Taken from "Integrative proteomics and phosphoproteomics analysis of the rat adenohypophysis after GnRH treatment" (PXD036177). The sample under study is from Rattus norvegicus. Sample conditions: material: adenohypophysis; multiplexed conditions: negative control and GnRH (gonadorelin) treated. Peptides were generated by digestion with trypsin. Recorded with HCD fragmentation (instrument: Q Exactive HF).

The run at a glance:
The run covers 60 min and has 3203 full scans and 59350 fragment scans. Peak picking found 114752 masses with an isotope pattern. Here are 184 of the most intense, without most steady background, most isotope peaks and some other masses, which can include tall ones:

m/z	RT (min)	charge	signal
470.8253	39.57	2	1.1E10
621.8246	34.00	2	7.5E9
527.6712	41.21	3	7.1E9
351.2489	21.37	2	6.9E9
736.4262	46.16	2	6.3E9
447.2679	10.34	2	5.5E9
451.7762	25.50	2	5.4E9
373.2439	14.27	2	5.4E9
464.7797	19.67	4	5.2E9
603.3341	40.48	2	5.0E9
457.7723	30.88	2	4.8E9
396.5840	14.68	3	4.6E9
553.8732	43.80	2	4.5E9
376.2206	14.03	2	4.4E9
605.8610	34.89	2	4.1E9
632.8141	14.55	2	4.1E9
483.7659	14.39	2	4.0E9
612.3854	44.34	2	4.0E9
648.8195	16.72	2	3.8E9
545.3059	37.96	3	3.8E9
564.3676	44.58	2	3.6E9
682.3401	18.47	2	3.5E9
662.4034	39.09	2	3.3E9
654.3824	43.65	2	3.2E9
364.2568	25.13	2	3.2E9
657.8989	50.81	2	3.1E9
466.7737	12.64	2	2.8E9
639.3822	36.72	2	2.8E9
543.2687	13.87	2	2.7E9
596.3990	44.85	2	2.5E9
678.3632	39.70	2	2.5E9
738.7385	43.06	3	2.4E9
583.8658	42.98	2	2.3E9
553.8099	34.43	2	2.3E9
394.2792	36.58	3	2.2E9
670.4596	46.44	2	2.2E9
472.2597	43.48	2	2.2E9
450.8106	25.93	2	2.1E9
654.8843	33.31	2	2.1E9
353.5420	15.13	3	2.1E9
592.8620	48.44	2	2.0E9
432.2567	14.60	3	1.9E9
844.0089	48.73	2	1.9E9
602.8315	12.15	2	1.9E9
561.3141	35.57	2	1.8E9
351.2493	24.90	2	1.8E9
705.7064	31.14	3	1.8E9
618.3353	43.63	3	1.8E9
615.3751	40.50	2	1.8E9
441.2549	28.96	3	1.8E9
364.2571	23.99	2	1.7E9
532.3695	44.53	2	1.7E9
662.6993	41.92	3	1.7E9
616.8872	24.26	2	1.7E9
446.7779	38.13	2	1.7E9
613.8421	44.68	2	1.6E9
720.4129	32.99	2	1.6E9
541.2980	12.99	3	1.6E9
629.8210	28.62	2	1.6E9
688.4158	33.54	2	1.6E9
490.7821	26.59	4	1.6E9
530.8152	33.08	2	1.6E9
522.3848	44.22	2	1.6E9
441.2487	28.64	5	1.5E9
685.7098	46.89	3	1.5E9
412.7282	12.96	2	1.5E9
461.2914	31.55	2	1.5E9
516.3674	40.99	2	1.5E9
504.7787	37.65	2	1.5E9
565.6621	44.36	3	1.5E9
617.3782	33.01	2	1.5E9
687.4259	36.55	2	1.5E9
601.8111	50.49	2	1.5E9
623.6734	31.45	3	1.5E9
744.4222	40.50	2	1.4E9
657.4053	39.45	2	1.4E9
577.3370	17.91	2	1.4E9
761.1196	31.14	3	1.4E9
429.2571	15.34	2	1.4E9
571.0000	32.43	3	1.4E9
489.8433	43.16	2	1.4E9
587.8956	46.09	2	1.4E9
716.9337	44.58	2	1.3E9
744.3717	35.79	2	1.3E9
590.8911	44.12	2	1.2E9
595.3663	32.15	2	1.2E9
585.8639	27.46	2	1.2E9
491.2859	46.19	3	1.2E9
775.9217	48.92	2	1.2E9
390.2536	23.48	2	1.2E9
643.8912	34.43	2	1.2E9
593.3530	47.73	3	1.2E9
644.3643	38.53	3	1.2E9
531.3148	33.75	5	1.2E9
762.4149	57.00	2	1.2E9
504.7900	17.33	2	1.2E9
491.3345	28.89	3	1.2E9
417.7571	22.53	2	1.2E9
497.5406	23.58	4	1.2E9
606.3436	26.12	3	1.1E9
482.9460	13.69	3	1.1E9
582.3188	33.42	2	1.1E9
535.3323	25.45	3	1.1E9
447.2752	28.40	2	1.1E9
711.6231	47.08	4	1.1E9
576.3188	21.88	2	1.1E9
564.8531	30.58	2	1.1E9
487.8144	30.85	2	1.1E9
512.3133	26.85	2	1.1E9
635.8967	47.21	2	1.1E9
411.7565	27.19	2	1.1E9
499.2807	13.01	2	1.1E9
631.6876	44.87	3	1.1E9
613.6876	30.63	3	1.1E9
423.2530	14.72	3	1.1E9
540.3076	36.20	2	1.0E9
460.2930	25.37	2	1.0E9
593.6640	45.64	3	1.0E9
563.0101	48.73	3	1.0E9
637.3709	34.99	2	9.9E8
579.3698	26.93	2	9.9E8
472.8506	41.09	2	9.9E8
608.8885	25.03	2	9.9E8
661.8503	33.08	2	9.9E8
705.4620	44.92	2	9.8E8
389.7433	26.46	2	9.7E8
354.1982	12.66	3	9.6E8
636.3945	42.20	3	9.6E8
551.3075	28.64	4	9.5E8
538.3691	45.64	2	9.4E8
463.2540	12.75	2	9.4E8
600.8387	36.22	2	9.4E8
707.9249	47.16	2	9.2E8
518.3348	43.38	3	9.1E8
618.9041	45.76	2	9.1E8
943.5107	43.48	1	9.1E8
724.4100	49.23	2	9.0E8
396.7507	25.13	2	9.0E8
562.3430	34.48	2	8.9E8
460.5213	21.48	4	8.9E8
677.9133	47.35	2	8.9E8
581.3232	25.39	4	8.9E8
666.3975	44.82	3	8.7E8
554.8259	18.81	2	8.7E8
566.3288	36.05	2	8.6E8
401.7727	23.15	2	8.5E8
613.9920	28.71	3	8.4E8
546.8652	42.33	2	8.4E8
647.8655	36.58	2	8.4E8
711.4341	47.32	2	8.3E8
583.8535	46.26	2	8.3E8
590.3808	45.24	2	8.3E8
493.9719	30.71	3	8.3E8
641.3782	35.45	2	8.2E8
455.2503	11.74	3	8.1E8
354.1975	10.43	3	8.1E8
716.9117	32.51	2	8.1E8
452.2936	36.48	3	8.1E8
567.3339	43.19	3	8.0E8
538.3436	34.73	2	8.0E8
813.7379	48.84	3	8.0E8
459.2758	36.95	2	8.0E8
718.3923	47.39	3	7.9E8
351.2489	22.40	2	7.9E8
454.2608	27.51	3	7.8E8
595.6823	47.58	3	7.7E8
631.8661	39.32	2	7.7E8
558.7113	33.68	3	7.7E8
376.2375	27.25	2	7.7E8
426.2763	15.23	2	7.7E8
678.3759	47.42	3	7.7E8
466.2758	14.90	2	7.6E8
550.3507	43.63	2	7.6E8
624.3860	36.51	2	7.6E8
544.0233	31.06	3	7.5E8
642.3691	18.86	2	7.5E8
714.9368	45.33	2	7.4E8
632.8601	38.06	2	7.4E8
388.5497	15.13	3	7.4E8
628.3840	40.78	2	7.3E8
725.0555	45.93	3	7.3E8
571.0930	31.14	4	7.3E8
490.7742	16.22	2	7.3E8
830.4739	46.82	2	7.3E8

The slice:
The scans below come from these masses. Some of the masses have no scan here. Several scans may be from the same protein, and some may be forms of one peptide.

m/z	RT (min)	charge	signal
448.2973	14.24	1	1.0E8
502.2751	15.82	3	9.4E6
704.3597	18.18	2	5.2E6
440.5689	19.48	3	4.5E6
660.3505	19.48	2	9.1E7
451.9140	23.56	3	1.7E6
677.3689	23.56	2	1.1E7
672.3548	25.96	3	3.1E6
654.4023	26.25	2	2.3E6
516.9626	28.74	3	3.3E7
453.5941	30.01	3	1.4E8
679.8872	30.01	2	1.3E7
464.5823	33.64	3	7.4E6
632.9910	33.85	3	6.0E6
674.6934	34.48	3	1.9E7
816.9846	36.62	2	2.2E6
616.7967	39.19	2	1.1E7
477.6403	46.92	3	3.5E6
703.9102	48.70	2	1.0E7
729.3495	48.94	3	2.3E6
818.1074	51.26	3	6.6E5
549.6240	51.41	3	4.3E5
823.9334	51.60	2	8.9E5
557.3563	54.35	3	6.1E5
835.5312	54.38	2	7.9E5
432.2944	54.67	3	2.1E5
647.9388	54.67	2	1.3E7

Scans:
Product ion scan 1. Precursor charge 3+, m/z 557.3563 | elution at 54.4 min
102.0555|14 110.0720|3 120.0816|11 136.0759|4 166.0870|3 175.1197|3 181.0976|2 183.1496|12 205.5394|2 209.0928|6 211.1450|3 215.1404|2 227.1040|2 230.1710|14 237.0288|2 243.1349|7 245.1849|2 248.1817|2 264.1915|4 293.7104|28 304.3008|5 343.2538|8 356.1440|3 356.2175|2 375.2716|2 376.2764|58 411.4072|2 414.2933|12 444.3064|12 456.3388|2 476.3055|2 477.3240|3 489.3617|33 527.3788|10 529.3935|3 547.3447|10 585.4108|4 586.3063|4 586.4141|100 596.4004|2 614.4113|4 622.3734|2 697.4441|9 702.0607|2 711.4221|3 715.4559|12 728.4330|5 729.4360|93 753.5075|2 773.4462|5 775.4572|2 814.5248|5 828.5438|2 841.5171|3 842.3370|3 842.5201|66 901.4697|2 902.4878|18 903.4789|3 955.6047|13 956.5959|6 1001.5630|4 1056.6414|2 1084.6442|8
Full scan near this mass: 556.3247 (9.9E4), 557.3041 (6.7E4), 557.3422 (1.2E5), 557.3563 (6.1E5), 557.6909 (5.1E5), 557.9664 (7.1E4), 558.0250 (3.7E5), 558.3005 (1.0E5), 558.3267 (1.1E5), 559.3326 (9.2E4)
Peptide: [TMT6plex]-LALSDLLEPLK[TMT6plex]
Chance of being right: 0.99
Lower-ranked matches: none in contention
From: UTP14A small subunit processome component (Utp14a, A0A8I6AJ81)
Annotated peaks: y3 = 586.41, b5 = 729.44, b6 = 842.52, y1 = 376.28, y2 = 489.36, y3 2+ = 293.71, whole tag = 230.17, immonium E = 102.06, b7 = 955.60, y4 = 715.46, b2 = 414.29, internal PL-CO = 183.15, b3 = 527.38, y4-H2O = 697.44, b8 = 1084.64, b1 = 343.25, internal LE = 243.13, internal EP-H2O = 209.09, a6 = 814.52, b4 = 614.41, internal PL = 211.15, b5-H2O = 711.42, b4-H2O = 596.40, y2 2+ = 245.18, internal LE-CO = 215.14, internal EP = 227.10, y7 = 1056.64, internal LLE = 356.22, y5 = 828.54

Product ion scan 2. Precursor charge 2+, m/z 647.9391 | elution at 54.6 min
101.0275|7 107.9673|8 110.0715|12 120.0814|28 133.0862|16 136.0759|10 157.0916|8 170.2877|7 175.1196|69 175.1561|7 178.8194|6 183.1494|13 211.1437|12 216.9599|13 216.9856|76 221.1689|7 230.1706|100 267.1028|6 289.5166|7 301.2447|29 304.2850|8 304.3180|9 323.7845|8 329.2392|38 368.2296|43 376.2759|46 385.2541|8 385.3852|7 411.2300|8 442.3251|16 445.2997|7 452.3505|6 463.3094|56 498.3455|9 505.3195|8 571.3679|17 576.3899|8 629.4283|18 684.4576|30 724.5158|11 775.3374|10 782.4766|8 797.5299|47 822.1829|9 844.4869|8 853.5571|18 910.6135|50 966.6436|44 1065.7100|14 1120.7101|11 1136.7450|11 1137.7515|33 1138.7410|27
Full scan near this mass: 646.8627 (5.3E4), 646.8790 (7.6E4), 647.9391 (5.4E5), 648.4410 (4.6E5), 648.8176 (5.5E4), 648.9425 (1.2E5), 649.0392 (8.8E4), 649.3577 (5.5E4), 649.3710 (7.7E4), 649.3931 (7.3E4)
Peptide: [TMT6plex]-VIELLLPIR
Chance of being right: 0.99
Lower-ranked matches: none in contention
From: Tetratricopeptide repeat protein 38 (Ttc38, D4ACL2)
Annotated peaks: whole tag = 230.17, y1 = 175.12, b6 = 910.61, b5 = 797.53, y8 = 966.64, y3-NH3 = 368.23, b1 = 329.24, b4 = 684.46, a1 = 301.24, y7 = 853.56, b3 = 571.37, b2 = 442.33, y6 = 724.52, y4 = 498.35, y3 = 385.25

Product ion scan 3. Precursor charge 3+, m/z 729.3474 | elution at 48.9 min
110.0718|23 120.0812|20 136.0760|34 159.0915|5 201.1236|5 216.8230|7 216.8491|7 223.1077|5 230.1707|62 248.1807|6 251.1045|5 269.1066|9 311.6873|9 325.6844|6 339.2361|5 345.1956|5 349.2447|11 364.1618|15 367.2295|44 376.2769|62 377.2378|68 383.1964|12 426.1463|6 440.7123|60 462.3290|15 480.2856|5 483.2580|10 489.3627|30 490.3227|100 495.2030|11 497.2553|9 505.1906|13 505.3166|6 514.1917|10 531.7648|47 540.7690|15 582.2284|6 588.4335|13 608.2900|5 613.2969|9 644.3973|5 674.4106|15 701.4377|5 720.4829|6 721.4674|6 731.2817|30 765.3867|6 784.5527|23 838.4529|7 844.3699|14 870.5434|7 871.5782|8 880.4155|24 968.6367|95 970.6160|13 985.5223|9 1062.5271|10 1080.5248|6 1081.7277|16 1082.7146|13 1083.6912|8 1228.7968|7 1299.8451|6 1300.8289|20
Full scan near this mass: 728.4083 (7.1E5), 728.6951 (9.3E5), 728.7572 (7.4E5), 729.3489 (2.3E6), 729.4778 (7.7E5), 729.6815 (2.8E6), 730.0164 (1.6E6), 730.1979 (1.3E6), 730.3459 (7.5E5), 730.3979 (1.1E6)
Peptide: [TMT6plex]-HPWDDISYVLPEHMSM
Chance of being right: 0.99
Lower-ranked matches: none in contention
From: ATP-citrate synthase (Acly, P16638)
Annotated peaks: whole tag = 230.17, b5 2+ = 440.71, b7-H2O 2+ = 531.76, b1 = 367.23, immonium Y = 136.08, y6 = 731.28, b5 = 880.42, immonium H = 110.07, b7 2+ = 540.77, internal PEH = 364.16, y7 = 844.37, y4 = 505.19, b4 2+ = 383.20, internal PEHM = 495.20, b7-H2O = 1062.53, internal PWDD = 514.19, b6 2+ = 497.26, b8-H2O 2+ = 613.30, b4 = 765.39, b7 = 1080.52, b3 2+ = 325.68, a1 = 339.24, immonium W = 159.09
Further peaks fit a co-eluting peptide: [TMT6plex]-FLPSPVVIK[TMT6plex]/2 at m/z 729.48, with y1 = 376.28, y2 = 489.36, b2 = 490.32, b4 = 674.41, y5 = 784.55, y6 = 871.58, y7 = 968.64

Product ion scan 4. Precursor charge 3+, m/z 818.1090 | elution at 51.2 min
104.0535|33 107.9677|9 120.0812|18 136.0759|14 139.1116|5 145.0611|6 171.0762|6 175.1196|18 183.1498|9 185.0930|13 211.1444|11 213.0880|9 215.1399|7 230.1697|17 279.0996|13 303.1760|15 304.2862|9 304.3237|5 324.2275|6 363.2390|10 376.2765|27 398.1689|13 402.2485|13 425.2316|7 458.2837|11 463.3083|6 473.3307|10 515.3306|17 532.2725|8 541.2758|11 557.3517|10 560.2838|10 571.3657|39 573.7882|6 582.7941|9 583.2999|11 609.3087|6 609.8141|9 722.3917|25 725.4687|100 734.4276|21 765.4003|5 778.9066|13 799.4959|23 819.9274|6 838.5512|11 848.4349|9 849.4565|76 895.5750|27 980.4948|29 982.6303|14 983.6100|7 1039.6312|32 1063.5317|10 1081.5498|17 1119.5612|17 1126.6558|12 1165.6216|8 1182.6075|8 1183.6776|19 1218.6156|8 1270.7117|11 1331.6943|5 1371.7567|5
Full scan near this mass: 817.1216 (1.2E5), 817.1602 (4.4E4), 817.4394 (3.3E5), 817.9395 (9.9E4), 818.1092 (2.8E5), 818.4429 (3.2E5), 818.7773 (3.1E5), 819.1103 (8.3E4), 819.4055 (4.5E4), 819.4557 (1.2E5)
Peptide: [TMT6plex]-DLIYDMTTSGSGSGLPLLVQR
Chance of being right: 0.99
Lower-ranked matches: none in contention
From: TGF-beta receptor type-1 (Tgfbr1, P80204)
Annotated peaks: y6 = 725.47, b5 = 849.46, b3 = 571.37, immonium M = 104.05, y10 = 1039.63, b6 = 980.49, y8 = 895.58, b4 = 734.43, y12 = 1183.68, y1 = 175.12, b7 = 1081.55, whole tag = 230.17, y4 = 515.33, y2 = 303.18, immonium Y = 136.08, internal YD = 279.10, y3 = 402.25, y11 = 1126.66, y13 = 1270.71, internal LP = 211.14, y7 = 838.55, b2 = 458.28, b7-H2O = 1063.53, y6 2+ = 363.24, internal LP-CO = 183.15, b8 = 1182.61, internal LPL = 324.23, internal SG = 145.06, y14 = 1371.76

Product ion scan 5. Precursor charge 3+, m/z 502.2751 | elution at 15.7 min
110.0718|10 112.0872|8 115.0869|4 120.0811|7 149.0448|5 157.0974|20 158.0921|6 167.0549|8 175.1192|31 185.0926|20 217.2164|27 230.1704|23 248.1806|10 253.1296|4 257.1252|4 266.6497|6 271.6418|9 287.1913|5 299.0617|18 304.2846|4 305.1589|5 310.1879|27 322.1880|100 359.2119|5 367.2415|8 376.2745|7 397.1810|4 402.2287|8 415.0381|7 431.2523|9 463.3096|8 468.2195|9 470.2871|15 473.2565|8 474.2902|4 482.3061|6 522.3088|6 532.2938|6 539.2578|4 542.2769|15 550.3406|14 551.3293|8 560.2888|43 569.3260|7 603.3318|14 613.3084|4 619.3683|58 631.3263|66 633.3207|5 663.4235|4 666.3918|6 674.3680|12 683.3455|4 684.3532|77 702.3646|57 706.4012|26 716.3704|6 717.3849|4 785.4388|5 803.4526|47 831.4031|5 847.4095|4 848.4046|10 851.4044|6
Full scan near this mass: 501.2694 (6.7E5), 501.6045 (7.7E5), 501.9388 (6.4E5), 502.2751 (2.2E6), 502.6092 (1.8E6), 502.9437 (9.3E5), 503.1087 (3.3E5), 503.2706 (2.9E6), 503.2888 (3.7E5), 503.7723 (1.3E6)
Peptide: [TMT6plex]-ENSAAPSPIRPH
Chance of being right: 0.99
Lower-ranked matches: none in contention
From: Paralemmin-1 (Palm, Q920Q0)
Annotated peaks: b5-H2O = 684.35, b4 = 631.33, y5 = 619.37, b5 = 702.36, y7 = 803.45, b3 = 560.29, y5 2+ = 310.19, y6 = 706.40, whole tag = 230.17, internal PS-CO = 157.10, internal PS = 185.09, b3-H2O = 542.28, a4 = 603.33, a5 = 674.37, immonium H = 110.07, immonium R-NH3 = 112.09, y7 2+ = 402.23, b2 = 473.26, internal PSPIR = 551.33, a3 = 532.29, y7-H2O = 785.44, b1 = 359.21, y2 = 253.13

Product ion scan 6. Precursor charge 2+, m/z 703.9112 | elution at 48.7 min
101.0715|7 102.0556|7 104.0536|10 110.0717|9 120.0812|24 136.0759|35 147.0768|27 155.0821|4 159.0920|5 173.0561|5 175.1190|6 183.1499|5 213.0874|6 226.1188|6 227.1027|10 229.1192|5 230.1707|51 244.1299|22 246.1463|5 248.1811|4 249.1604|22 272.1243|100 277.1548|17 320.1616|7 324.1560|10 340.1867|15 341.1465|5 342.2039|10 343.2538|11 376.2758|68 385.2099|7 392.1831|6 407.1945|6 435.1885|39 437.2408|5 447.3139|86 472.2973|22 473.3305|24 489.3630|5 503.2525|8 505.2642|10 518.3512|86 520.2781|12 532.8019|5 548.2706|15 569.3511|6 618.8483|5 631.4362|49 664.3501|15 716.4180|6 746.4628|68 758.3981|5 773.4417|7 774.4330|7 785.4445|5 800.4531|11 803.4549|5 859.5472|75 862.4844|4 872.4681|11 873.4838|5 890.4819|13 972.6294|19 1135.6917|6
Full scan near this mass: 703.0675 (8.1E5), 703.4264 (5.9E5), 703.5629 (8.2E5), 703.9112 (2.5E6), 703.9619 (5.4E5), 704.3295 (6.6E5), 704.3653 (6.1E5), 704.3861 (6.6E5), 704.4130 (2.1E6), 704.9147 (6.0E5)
Peptide: DGVYILDLAAK[TMT6plex]
Chance of being right: 0.99
Lower-ranked matches: none in contention
From: ATP-citrate synthase (Acly, P16638)
Annotated peaks: b3 = 272.12, y2 = 447.31, y3 = 518.35, y6 = 859.55, y1 = 376.28, y5 = 746.46, whole tag = 230.17, y4 = 631.44, b4 = 435.19, immonium Y = 136.08, internal YI-CO = 249.16, a3 = 244.13, y7 = 972.63, internal YI = 277.15, b5 = 548.27, a5 = 520.28, internal ILD = 342.20, internal YILD = 505.26, internal GVY = 320.16, y8 = 1135.69, a4 = 407.19, internal LD = 229.12, b2 = 173.06

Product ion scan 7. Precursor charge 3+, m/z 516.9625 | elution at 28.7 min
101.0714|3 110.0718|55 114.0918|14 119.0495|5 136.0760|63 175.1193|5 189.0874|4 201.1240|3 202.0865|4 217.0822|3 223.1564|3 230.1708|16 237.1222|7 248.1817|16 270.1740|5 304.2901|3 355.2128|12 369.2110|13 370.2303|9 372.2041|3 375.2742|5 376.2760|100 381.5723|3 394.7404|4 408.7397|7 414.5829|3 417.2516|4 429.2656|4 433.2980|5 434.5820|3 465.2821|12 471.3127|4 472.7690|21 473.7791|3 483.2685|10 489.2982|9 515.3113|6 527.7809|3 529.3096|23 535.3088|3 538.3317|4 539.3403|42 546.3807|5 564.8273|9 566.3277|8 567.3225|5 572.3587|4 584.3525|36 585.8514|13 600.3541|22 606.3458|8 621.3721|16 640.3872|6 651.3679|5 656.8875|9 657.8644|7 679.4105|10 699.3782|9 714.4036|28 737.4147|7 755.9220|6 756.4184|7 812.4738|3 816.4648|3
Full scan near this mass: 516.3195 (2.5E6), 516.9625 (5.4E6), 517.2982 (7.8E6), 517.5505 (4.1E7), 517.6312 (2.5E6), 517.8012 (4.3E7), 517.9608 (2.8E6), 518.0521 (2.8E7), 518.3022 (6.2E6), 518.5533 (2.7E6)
Peptide: [TMT6plex]-LQEHLDPALQR
Chance of being right: 0.99
Lower-ranked matches: none in contention
From: Polynucleotide kinase 3'-phosphatase (Pnkp, A0A0G2JUH4)
Annotated peaks: immonium H = 110.07, y5 = 584.35, b3 = 600.35, whole tag = 230.17, b4 2+ = 369.21, b6 2+ = 483.27, y6 = 699.38, b4 = 737.41, y1 = 175.12, a3 = 572.36, b2 = 471.31, immonium Q = 101.07

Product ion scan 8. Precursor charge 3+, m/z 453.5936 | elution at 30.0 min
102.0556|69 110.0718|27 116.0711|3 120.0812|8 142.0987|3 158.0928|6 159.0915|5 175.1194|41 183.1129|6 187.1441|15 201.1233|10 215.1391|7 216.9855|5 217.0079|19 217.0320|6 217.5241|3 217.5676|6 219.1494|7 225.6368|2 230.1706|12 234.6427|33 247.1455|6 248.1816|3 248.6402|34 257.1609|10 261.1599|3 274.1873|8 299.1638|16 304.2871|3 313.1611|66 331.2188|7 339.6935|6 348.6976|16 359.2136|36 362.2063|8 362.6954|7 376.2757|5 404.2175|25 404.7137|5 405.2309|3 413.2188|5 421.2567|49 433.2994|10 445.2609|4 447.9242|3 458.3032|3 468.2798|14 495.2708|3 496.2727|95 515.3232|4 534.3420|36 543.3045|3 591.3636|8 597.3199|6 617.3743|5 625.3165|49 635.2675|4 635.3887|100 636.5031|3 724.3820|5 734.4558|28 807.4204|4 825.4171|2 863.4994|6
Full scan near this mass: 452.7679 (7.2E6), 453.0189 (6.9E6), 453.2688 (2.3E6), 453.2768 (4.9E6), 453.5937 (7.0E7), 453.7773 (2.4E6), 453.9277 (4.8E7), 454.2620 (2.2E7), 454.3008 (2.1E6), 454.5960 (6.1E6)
Peptide: [TMT6plex]-EHEVTIFVR
Chance of being right: 0.99
Lower-ranked matches: none in contention
From: ATP-citrate synthase (Acly, P16638)
Annotated peaks: y5 = 635.39, b2 = 496.27, immonium E = 102.06, b3 2+ = 313.16, b3 = 625.32, y3 = 421.26, y1 = 175.12, b1 = 359.21, y4 = 534.34, b2 2+ = 248.64, y6 = 734.46, immonium H = 110.07, b5-H2O 2+ = 404.22, internal TI-CO = 187.14, a2 = 468.28, whole tag = 230.17, y2-NH3 = 257.16, internal VT = 201.12, y2 = 274.19, internal TIF = 362.21, immonium F = 120.08, b4 2+ = 362.70, a1 = 331.22, internal TI = 215.14, internal FV-CO = 219.15, y1-NH3 = 158.09, internal VT-H2O = 183.11, y7 = 863.50, a3 = 597.32, internal FV = 247.15, b4 = 724.38, b5 2+ = 413.22, y5-H2O = 617.37, b5-H2O = 807.42, internal IF = 261.16

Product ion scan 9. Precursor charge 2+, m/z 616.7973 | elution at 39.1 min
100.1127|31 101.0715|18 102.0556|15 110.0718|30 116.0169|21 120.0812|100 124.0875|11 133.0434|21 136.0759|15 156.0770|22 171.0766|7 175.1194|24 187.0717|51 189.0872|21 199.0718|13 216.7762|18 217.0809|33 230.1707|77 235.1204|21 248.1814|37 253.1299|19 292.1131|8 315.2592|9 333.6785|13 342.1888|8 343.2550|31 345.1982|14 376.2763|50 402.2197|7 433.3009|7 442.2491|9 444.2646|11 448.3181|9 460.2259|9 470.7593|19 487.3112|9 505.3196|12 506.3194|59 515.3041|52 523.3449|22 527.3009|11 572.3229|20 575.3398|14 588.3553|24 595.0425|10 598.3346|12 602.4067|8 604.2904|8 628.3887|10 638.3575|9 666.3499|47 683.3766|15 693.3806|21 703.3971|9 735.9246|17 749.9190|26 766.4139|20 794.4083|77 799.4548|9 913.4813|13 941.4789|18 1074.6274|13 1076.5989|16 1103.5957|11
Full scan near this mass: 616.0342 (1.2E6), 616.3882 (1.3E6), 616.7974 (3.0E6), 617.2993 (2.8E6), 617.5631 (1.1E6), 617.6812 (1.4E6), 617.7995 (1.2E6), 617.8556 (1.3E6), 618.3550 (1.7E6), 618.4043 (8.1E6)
Peptide: [TMT6plex]-LYC[Carbamidomethyl]QFSEG
Chance of being right: 0.98
Lower-ranked matches: none in contention
From: Polynucleotide kinase 3'-phosphatase (Pnkp, A0A0G2JUH4)
Annotated peaks: immonium F = 120.08, b4 = 794.41, whole tag = 230.17, b2 = 506.32, y2-H2O = 187.07, b3 = 666.35, b1 = 343.26, immonium C(cam) = 133.04, a4 = 766.41, immonium Q = 101.07, b5 = 941.48, immonium E = 102.06, immonium Y = 136.08, a5 = 913.48, a1 = 315.26, a3 = 638.36, y3 = 292.11

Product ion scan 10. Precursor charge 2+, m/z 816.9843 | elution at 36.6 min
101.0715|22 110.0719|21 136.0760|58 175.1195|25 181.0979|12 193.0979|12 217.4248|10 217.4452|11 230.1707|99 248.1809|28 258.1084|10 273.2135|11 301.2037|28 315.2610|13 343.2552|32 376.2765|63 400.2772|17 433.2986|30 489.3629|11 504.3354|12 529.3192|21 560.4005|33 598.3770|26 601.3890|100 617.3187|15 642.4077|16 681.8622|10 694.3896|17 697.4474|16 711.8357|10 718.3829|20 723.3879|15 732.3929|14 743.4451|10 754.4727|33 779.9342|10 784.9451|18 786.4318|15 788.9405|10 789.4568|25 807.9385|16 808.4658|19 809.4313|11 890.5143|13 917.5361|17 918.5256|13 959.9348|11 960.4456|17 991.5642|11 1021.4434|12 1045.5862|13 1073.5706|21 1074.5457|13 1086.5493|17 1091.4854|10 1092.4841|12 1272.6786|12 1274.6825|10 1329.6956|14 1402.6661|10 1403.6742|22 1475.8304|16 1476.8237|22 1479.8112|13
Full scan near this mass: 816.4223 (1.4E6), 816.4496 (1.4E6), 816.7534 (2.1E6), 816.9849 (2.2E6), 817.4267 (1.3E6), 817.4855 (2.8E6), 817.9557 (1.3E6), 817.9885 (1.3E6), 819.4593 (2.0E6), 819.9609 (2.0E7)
Peptide: [TMT6plex]-AVELTTNDAIK[TMT6plex]
Chance of being right: 0.99
Lower-ranked matches: none in contention
From: Methionine synthase reductase (Mtrr, Q498R1)
Annotated peaks: whole tag = 230.17, y1 = 376.28, y3 = 560.40, b1 = 301.20, y5 = 789.46, b8 = 1073.57, b3 = 529.32, precursor-NH3 2+ = 808.47, b2 = 400.28, b4 = 642.41, y6 = 890.51, a1 = 273.21, y7 = 991.56, y2 = 489.36, b5 = 743.45

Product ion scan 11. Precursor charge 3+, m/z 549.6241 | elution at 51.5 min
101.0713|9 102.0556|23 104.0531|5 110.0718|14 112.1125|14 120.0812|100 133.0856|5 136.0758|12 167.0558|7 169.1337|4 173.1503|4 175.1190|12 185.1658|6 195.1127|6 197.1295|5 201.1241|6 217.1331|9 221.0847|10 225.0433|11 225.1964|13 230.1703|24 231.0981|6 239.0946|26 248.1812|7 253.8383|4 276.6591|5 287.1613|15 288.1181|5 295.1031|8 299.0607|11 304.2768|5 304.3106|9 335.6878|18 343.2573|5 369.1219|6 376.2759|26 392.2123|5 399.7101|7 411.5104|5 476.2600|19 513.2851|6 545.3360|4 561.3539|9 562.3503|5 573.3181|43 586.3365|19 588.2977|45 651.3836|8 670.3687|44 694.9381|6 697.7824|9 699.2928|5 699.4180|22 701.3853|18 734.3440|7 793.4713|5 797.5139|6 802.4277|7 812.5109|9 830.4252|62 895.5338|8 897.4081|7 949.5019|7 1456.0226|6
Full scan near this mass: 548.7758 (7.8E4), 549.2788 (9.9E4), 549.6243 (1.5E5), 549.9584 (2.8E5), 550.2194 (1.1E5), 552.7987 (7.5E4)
Peptide: [TMT6plex]-WGDIEFPPPFGR
Chance of being right: 0.99
Lower-ranked matches: none in contention
From: ATP-citrate synthase (Acly, P16638)
Annotated peaks: immonium F = 120.08, b5 = 830.43, b3 = 588.30, y6 = 670.37, y5 = 573.32, whole tag = 230.17, immonium E = 102.06, y4 = 476.26, b4 = 701.39, y6 2+ = 335.69, y5 2+ = 287.16, y1 = 175.12, a5 = 802.43, internal PP = 195.11

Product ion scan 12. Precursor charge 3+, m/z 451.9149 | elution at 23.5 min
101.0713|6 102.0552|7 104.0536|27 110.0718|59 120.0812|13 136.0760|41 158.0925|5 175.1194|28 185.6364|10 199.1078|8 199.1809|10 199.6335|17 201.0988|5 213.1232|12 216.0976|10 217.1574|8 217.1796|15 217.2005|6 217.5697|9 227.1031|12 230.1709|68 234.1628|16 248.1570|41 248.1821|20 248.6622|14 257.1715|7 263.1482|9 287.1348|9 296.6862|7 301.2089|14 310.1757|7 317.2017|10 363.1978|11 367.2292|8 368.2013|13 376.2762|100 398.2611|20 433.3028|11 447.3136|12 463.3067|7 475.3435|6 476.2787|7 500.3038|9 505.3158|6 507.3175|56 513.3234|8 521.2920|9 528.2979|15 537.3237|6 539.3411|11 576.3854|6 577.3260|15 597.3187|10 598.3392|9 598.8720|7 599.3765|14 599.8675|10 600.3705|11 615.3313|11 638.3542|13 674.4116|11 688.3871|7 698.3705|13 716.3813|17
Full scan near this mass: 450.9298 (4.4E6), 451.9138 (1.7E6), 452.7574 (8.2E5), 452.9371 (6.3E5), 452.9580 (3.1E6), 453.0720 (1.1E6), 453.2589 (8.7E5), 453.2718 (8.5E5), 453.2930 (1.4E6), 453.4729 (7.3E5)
Peptide: [TMT6plex]-SPGGSTMMK[TMT6plex]
Chance of being right: 0.99
Lower-ranked matches: none in contention
From: Paralemmin-1 (Palm, Q920Q0)
Annotated peaks: y1 = 376.28, whole tag = 230.17, y2 = 507.32, immonium M = 104.05, b6 = 716.38, b4 = 528.30, b6-H2O = 698.37, y3 = 638.35, b5 = 615.33, b5-H2O = 597.32, b1 = 317.20, a4 = 500.30, a6 = 688.39

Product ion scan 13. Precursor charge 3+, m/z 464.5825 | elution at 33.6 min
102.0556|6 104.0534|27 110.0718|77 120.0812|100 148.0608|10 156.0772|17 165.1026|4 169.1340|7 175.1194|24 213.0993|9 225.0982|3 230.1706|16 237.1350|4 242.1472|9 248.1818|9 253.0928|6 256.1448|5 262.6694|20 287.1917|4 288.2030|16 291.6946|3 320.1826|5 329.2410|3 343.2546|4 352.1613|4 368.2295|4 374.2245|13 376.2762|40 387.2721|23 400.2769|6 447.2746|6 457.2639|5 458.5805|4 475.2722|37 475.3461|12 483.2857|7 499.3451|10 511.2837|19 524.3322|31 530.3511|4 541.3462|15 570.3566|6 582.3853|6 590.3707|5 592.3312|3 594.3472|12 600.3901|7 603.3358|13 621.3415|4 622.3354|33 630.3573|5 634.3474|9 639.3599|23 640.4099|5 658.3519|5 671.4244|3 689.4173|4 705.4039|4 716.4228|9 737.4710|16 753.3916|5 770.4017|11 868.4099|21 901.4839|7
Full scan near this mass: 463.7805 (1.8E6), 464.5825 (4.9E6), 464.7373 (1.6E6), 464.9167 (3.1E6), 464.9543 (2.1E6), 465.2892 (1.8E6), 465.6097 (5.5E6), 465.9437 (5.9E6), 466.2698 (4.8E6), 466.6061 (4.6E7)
Peptide: [TMT6plex]-GSTFMDHVLR
Chance of being right: 0.99
Lower-ranked matches: none in contention
From: ATP-citrate synthase (Acly, P16638)
Annotated peaks: immonium F = 120.08, immonium H = 110.07, b3 = 475.27, b4 = 622.34, y4 = 524.33, immonium M = 104.05, y1 = 175.12, y3 = 387.27, y5 = 639.36, b6 = 868.41, y4 2+ = 262.67, whole tag = 230.17, y2 = 288.20, b2 = 374.22, a4 = 594.35, y6 = 770.40, a3 = 447.27, internal DH = 253.09, y5 2+ = 320.18, b3-H2O = 457.26, internal DHV = 352.16, internal HV = 237.14, b1 = 287.19, precursor-H2O 3+ = 458.58, internal DH-CO = 225.10

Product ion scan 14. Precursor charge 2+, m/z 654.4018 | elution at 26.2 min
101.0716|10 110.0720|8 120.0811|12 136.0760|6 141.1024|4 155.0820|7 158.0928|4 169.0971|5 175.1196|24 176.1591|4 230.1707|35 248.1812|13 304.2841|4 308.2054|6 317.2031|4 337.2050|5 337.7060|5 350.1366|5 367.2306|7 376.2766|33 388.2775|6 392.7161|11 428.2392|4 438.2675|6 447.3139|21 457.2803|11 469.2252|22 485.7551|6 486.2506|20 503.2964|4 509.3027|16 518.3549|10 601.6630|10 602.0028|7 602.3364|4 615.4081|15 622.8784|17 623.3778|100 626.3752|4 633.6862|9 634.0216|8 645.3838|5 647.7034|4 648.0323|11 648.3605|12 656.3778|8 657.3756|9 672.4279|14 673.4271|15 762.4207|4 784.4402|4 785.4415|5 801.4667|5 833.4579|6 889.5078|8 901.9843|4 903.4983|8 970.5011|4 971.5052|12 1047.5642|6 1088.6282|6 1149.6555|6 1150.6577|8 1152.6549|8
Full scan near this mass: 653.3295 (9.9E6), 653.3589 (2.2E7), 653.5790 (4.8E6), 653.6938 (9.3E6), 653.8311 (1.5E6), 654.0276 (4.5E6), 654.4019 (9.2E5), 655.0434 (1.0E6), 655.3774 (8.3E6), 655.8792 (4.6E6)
Peptide: [TMT6plex]-SSSSLAAVK[TMT6plex]
Chance of being right: 0.65
Lower-ranked matches: none in contention
From: UTP14A small subunit processome component (Utp14a, A0A8I6AJ81), if the peptide is right
Annotated peaks: whole tag = 230.17, y1 = 376.28, b7 = 833.46, precursor-H2O 2+ = 645.38, b1 = 317.20, b6 = 762.42

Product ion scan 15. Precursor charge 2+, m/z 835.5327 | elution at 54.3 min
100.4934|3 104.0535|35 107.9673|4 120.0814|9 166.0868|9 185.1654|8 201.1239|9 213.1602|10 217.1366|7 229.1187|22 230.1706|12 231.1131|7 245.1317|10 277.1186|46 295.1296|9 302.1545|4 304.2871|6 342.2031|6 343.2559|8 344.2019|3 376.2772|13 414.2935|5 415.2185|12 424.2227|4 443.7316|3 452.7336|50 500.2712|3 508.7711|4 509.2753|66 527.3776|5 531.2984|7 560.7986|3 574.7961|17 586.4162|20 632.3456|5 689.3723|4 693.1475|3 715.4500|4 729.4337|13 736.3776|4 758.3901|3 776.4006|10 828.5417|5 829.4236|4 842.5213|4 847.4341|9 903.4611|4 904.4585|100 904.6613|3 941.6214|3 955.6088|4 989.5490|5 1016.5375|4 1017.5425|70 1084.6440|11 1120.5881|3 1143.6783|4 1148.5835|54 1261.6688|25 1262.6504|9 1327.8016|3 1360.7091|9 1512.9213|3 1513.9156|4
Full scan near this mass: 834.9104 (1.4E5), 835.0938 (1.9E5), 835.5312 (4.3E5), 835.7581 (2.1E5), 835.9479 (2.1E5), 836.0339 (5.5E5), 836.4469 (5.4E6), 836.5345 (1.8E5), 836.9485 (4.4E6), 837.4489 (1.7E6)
The same neutral mass as scan 1, in a different charge state and at about the same time. Shared peaks include scan 1's b5, b6, b7, b8, y1, y3, y4 and y5.
Peptide: [TMT6plex]-LALSDLLEPLK[TMT6plex]
Chance of being right: 0.90
Lower-ranked matches: none in contention
From: UTP14A small subunit processome component (Utp14a, A0A8I6AJ81)
Annotated peaks: y3 = 586.42, b5 = 729.43, y1 = 376.28, whole tag = 230.17, b8 = 1084.64, b1 = 343.26, b2 = 414.29, b3 = 527.38, y5 = 828.54, y8 = 1143.68, b7 = 955.61, y4 = 715.45, b6 = 842.52, y6 = 941.62, y10 = 1327.80

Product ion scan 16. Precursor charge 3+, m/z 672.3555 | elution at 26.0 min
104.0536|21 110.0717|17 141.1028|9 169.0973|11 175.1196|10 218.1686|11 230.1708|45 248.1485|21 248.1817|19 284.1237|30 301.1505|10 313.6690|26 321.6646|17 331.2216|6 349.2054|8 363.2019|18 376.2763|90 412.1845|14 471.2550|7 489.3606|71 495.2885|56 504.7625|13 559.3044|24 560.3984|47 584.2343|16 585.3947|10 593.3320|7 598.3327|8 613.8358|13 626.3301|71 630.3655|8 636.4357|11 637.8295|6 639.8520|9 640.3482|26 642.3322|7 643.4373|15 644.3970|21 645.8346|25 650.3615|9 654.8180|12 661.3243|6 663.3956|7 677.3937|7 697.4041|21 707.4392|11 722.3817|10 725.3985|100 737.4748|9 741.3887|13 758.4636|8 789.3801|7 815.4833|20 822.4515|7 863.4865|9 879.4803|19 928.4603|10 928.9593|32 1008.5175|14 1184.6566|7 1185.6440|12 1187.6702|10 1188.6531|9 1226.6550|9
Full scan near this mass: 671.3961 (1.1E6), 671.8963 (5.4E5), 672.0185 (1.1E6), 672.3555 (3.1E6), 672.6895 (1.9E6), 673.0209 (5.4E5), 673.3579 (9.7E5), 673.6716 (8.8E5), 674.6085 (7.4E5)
Peptide: [TMT6plex]-AGHMVPADQGDM[Oxidation]ALK[TMT6plex]
Chance of being right: 0.99
Lower-ranked matches: none in contention
From: Retinoid-inducible serine carboxypeptidase (Scpep1, Q920A6)
Annotated peaks: b5 = 725.40, y1 = 376.28, y2 = 489.36, b4 = 626.33, b3 = 495.29, y3 = 560.40, whole tag = 230.17, internal PAD = 284.12, b4 2+ = 313.67, y10 2+ = 645.83, a5 = 697.40, immonium M = 104.05, b3 2+ = 248.15, y6-CH4SO = 815.48, y6 = 879.48, b5 2+ = 363.20, immonium H = 110.07, internal PADQGD = 584.23, y4-CH4SO = 643.44, b8 = 1008.52, internal PADQ = 412.18, b8 2+ = 504.76, y10-CH4SO 2+ = 613.84, b11 2+ = 654.82, internal PA = 169.10, y4 = 707.44, internal PA-CO = 141.10, y10-CH4SO = 1226.66, y5-CH4SO = 758.46, a4 = 598.33, b6 = 822.45

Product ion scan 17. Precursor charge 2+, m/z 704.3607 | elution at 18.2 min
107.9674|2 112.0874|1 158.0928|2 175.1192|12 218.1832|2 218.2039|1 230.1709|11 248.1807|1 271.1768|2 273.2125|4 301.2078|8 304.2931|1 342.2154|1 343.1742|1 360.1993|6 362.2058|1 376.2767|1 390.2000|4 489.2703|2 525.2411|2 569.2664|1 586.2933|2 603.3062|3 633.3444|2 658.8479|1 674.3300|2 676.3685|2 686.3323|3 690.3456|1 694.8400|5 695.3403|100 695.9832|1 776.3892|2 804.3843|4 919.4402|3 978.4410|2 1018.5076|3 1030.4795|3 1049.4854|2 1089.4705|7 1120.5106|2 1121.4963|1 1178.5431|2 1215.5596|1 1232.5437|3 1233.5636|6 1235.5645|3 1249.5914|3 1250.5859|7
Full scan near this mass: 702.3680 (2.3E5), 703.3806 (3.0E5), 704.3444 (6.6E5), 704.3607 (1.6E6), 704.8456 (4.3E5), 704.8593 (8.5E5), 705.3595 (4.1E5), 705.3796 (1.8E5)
Peptide: [TMT6plex]-C[Carbamidomethyl]VNSC[Carbamidomethyl]QAALR
Chance of being right: 0.99
Lower-ranked matches: none in contention
From: Polynucleotide kinase 3'-phosphatase (Pnkp, A0A0G2JUH4)
Annotated peaks: precursor-H2O 2+ = 695.34, y1 = 175.12, whole tag = 230.17, b1 = 390.20, y9 = 1018.51, b3 = 603.31, y8 = 919.44, b2 = 489.27, b8 = 1120.51, y1-NH3 = 158.09, b7 = 1049.49, b3-NH3 = 586.29, y2-NH3 = 271.18, b6 = 978.44, a1 = 362.21, b9-H2O = 1215.56, b4 = 690.35, y3-NH3 = 342.22, immonium R-NH3 = 112.09

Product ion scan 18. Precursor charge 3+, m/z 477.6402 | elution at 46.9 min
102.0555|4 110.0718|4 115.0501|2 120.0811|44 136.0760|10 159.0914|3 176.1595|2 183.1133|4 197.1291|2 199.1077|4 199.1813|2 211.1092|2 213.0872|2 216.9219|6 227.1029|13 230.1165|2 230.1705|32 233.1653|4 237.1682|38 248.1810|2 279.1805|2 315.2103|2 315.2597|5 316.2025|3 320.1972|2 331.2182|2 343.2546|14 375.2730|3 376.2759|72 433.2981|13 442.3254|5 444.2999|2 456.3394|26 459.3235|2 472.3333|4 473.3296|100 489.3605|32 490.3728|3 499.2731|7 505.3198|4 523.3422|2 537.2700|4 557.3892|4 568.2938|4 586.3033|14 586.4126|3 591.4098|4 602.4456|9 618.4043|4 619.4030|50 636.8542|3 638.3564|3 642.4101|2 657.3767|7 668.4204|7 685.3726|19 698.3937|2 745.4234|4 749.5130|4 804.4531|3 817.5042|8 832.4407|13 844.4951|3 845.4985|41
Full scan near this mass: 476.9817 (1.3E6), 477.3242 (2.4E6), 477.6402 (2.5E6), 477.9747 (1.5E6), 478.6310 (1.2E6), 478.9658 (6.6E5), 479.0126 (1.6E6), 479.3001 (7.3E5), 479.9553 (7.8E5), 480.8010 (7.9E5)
Peptide: [TMT6plex]-ILYPEIPK[TMT6plex]
Chance of being right: 0.99
Lower-ranked matches: none in contention
From: Polynucleotide kinase 3'-phosphatase (Pnkp, A0A0G2JUH4)
Annotated peaks: y2 = 473.33, y1 = 376.28, b3 = 619.40, b5 = 845.50, y2 2+ = 237.17, whole tag = 230.17, b2 = 456.34, b1 = 343.25, internal PE = 227.10, immonium Y = 136.08, a5 = 817.50, a1 = 315.26, a3 = 591.41, internal PE-CO = 199.11, immonium E = 102.06, y3 = 586.41

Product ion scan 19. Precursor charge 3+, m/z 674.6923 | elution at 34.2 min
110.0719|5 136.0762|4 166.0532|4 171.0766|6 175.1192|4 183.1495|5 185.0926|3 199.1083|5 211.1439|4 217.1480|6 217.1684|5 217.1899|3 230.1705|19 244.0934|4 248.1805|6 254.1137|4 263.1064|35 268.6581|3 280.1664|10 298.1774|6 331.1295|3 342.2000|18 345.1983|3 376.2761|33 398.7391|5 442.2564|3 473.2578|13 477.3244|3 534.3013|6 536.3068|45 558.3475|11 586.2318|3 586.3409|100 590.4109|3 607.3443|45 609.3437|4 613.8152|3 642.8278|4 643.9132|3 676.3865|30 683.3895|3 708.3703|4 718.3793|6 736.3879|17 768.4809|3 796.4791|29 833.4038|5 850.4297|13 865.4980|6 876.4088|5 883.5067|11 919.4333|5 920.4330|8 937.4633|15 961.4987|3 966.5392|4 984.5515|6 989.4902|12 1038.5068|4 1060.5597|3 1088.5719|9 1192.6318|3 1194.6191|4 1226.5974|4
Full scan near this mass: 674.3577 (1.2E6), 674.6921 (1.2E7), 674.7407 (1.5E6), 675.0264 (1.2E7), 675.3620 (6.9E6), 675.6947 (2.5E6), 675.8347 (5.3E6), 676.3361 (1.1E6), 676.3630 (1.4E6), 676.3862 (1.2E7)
Peptide: [TMT6plex]-DAGLPLSTTSNEAC[Carbamidomethyl]K[TMT6plex]
Chance of being right: 0.99
Lower-ranked matches: none in contention
From: Tetratricopeptide repeat protein 38 (Ttc38, D4ACL2)
Annotated peaks: b4 = 586.34, y3 = 607.34, y2 = 536.31, y1 = 376.28, b6 = 796.48, whole tag = 230.17, y4 = 736.39, y6 = 937.46, b3 = 473.26, y5 = 850.43, a4 = 558.35, b7 = 883.51, internal PLS-H2O = 280.17, y6-NH3 = 920.43, y4-H2O = 718.38, internal PLS = 298.18, b7-H2O = 865.50, b8 = 984.55, y5-NH3 = 833.40, internal LP-CO = 183.15, y7 = 1038.51, b8-H2O = 966.54, y9 = 1226.60, internal NE = 244.09, internal LP = 211.14, y2 2+ = 268.66, a6 = 768.48, b1 = 345.20, b5 = 683.39

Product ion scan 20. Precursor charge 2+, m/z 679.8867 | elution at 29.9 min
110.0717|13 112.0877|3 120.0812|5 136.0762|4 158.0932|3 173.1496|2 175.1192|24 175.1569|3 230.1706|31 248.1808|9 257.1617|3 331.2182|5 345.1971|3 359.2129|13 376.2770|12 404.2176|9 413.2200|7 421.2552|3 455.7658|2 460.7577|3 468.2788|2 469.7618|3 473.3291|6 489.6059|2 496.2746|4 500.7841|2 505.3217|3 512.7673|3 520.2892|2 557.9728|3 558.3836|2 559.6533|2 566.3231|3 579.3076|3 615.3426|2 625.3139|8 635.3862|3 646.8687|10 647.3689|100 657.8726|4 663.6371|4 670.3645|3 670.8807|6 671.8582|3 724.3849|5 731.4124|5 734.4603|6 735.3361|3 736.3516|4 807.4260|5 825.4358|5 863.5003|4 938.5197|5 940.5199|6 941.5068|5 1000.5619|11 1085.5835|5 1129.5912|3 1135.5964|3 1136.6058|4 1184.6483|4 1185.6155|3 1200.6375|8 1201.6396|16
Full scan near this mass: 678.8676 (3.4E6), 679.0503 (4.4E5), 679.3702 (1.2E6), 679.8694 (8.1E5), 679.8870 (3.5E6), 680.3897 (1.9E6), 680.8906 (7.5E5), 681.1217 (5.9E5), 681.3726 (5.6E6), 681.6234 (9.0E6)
Same neutral mass as scan 8, in a different charge state and at about the same time. Recurring here: that scan's b3, b4, b5 2+, y1, y3, y5, y6 and y7.
Peptide: [TMT6plex]-EHEVTIFVR
Chance of being right: 0.99
Lower-ranked matches: none in contention
From: ATP-citrate synthase (Acly, P16638)
Annotated peaks: whole tag = 230.17, y1 = 175.12, b1 = 359.21, immonium H = 110.07, y8 = 1000.56, b5-H2O 2+ = 404.22, b3 = 625.31, b5 2+ = 413.22, y6 = 734.46, precursor-H2O 2+ = 670.88, a1 = 331.22, b5 = 825.44, b6 = 938.52, b7 = 1085.58, b5-H2O = 807.43, b4 = 724.38, immonium F = 120.08, y7 = 863.50, b8 = 1184.65, b2 = 496.27, b6-H2O 2+ = 460.76, b6 2+ = 469.76, y5 = 635.39, y3 = 421.26, immonium R-NH3 = 112.09, y2-NH3 = 257.16, y1-NH3 = 158.09, y8 2+ = 500.78, a2 = 468.28

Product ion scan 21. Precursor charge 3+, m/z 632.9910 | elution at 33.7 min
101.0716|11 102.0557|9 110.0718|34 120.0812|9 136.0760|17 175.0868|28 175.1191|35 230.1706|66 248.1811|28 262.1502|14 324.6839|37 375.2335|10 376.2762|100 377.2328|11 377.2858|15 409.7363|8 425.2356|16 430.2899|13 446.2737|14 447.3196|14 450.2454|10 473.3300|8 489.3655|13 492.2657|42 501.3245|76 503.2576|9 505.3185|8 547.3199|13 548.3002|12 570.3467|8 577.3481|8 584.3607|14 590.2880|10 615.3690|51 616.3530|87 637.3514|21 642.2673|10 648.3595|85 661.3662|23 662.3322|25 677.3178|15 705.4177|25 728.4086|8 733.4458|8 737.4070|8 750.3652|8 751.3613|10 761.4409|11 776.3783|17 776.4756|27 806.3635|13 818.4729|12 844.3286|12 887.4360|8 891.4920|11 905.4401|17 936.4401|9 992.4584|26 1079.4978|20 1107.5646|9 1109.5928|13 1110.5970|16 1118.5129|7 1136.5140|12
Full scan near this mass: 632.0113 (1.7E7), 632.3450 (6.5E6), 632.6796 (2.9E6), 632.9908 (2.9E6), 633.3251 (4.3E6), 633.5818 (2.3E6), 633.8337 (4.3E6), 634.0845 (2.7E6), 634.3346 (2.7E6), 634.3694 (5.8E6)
Peptide: [TMT6plex]-SLAM[Oxidation]LGSSEDNTALSR
Chance of being right: 0.99
Lower-ranked matches: none in contention
From: Sorting nexin-1 (Snx1, Q99N27)
Annotated peaks: b4 = 648.36, b3 = 501.32, whole tag = 230.17, y1 = 175.12, y9 = 992.46, y6 = 661.37, y10 = 1079.50, y8 = 905.44, y7 = 776.38, b4-CH4SO = 584.36, y4 = 446.27, y2 = 262.15, b2 = 430.29, y5 = 547.32, b6 = 818.47, y11 = 1136.51, b5 = 761.44, y3 = 375.23, immonium E = 102.06, y8-H2O = 887.44, a3 = 473.33, a5 = 733.45, y11-H2O = 1118.51

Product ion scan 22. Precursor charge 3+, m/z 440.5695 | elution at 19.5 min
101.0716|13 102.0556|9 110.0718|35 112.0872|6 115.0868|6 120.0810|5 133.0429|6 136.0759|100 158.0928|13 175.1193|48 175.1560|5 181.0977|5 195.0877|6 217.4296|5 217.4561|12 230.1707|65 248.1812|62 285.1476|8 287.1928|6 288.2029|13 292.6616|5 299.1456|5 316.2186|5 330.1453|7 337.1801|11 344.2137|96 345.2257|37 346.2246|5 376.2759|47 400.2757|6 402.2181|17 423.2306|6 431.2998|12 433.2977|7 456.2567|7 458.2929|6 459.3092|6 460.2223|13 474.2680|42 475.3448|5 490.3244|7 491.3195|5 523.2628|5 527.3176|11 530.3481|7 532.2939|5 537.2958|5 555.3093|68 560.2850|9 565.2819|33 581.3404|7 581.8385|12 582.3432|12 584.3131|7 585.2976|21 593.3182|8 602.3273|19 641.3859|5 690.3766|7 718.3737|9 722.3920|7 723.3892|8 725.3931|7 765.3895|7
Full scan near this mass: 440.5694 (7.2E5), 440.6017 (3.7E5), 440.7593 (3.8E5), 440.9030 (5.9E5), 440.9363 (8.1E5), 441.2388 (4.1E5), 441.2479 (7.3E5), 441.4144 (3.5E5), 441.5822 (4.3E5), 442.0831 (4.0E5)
Peptide: [TMT6plex]-GGPNYQEGLR
Chance of being right: 0.99
Lower-ranked matches: none in contention
From: ATP-citrate synthase (Acly, P16638)
Annotated peaks: immonium Y = 136.08, b2 = 344.21, b4 = 555.31, whole tag = 230.17, y1 = 175.12, y4 = 474.27, y3 = 345.23, y5-NH3 = 585.30, y5 = 602.33, y1-NH3 = 158.09, y2 = 288.20, immonium Q = 101.07, a4 = 527.32, b5 = 718.37, immonium E = 102.06, y5-H2O = 584.31, y6 = 765.39, a5 = 690.38, y4-H2O = 456.26, b1 = 287.19, immonium R-NH3 = 112.09, b4-H2O = 537.30, a2 = 316.22, y5-H2O 2+ = 292.66

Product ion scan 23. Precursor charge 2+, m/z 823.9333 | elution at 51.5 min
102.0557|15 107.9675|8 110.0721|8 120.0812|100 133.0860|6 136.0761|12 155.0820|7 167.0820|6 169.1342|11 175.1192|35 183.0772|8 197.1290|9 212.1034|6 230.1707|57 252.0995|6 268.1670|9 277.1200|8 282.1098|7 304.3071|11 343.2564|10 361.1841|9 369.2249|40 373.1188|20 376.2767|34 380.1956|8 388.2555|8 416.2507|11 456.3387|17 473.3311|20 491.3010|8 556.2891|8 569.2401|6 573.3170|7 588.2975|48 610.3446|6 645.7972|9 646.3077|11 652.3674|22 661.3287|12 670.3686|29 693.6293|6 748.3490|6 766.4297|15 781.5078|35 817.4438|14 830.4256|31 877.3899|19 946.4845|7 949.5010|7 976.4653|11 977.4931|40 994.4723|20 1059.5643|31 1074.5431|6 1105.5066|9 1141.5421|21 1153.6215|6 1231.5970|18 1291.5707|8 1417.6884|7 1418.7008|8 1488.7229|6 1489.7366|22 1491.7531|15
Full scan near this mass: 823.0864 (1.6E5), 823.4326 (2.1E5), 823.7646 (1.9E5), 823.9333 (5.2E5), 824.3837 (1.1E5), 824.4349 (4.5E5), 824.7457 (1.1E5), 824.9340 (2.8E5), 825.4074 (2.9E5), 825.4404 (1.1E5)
The same neutral mass as scan 11, in a different charge state and at about the same time. Shared peaks include scan 11's b3, b5, y1, y5 and y6.
Peptide: [TMT6plex]-WGDIEFPPPFGR
Chance of being right: 0.99
Lower-ranked matches: none in contention
From: ATP-citrate synthase (Acly, P16638)
Annotated peaks: immonium F = 120.08, whole tag = 230.17, b3 = 588.30, b6 = 977.49, y1 = 175.12, b5 = 830.43, y9 = 1059.56, y6 = 670.37, y11 = 1231.60, immonium E = 102.06, y7 = 817.44, b1 = 416.25, a1 = 388.26, y5-NH3 = 556.29, a6 = 949.50, y5 = 573.32, y8 = 946.48, b7 = 1074.54

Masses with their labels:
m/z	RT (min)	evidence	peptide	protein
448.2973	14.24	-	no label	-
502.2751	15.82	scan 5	[TMT6plex]-ENSAAPSPIRPH	Palm
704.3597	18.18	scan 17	[TMT6plex]-C[Carbamidomethyl]VNSC[Carbamidomethyl]QAALR	Pnkp
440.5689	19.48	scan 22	[TMT6plex]-GGPNYQEGLR	Acly
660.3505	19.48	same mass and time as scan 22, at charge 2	[TMT6plex]-GGPNYQEGLR	Acly
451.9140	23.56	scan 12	[TMT6plex]-SPGGSTMMK[TMT6plex]	Palm
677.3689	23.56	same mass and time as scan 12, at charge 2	[TMT6plex]-SPGGSTMMK[TMT6plex]	Palm
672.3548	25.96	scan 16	[TMT6plex]-AGHMVPADQGDM[Oxidation]ALK[TMT6plex]	Scpep1
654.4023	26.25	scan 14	[TMT6plex]-SSSSLAAVK[TMT6plex] (uncertain)	Utp14a, if the peptide is right
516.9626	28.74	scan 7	[TMT6plex]-LQEHLDPALQR	Pnkp
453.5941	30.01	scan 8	[TMT6plex]-EHEVTIFVR	Acly
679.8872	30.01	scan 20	[TMT6plex]-EHEVTIFVR	Acly
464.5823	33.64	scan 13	[TMT6plex]-GSTFMDHVLR	Acly
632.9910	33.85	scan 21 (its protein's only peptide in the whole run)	[TMT6plex]-SLAM[Oxidation]LGSSEDNTALSR	Snx1 (rests on one peptide)
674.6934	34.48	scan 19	[TMT6plex]-DAGLPLSTTSNEAC[Carbamidomethyl]K[TMT6plex]	Ttc38
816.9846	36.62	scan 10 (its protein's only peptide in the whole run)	[TMT6plex]-AVELTTNDAIK[TMT6plex]	Mtrr (rests on one peptide)
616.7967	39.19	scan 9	[TMT6plex]-LYC[Carbamidomethyl]QFSEG	Pnkp
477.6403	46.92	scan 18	[TMT6plex]-ILYPEIPK[TMT6plex]	Pnkp
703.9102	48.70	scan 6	DGVYILDLAAK[TMT6plex]	Acly
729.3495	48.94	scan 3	[TMT6plex]-HPWDDISYVLPEHMSM	Acly
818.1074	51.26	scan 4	[TMT6plex]-DLIYDMTTSGSGSGLPLLVQR	Tgfbr1
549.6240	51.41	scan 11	[TMT6plex]-WGDIEFPPPFGR	Acly
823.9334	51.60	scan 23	[TMT6plex]-WGDIEFPPPFGR	Acly
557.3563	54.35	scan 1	[TMT6plex]-LALSDLLEPLK[TMT6plex]	Utp14a
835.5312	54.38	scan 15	[TMT6plex]-LALSDLLEPLK[TMT6plex]	Utp14a
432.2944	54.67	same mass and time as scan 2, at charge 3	[TMT6plex]-VIELLLPIR	Ttc38
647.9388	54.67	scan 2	[TMT6plex]-VIELLLPIR	Ttc38

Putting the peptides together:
- Scans 2 and 19: 2 peptides of Tetratricopeptide repeat protein 38 (Ttc38, D4ACL2). These scans cover residues 58-72 and 437-445 of its 512 residues.
- Scans 3, 6, 8, 11, 13, 20, 22 and 23: 6 peptides of ATP-citrate synthase (Acly, P16638). These scans cover residues 210-220, 233-244, 370-378, 380-389, 693-702 and 1085-1100 of its 1100 residues.
- Scans 5 and 12: 2 peptides of Paralemmin-1 (Palm, Q920Q0). These scans cover residues 110-121 and 157-165 of its 383 residues.
- Scans 7, 9, 17 and 18: 4 peptides of Polynucleotide kinase 3'-phosphatase (Pnkp, A0A0G2JUH4). These scans cover residues 193-200, 407-416 and 507-525 of its 525 residues.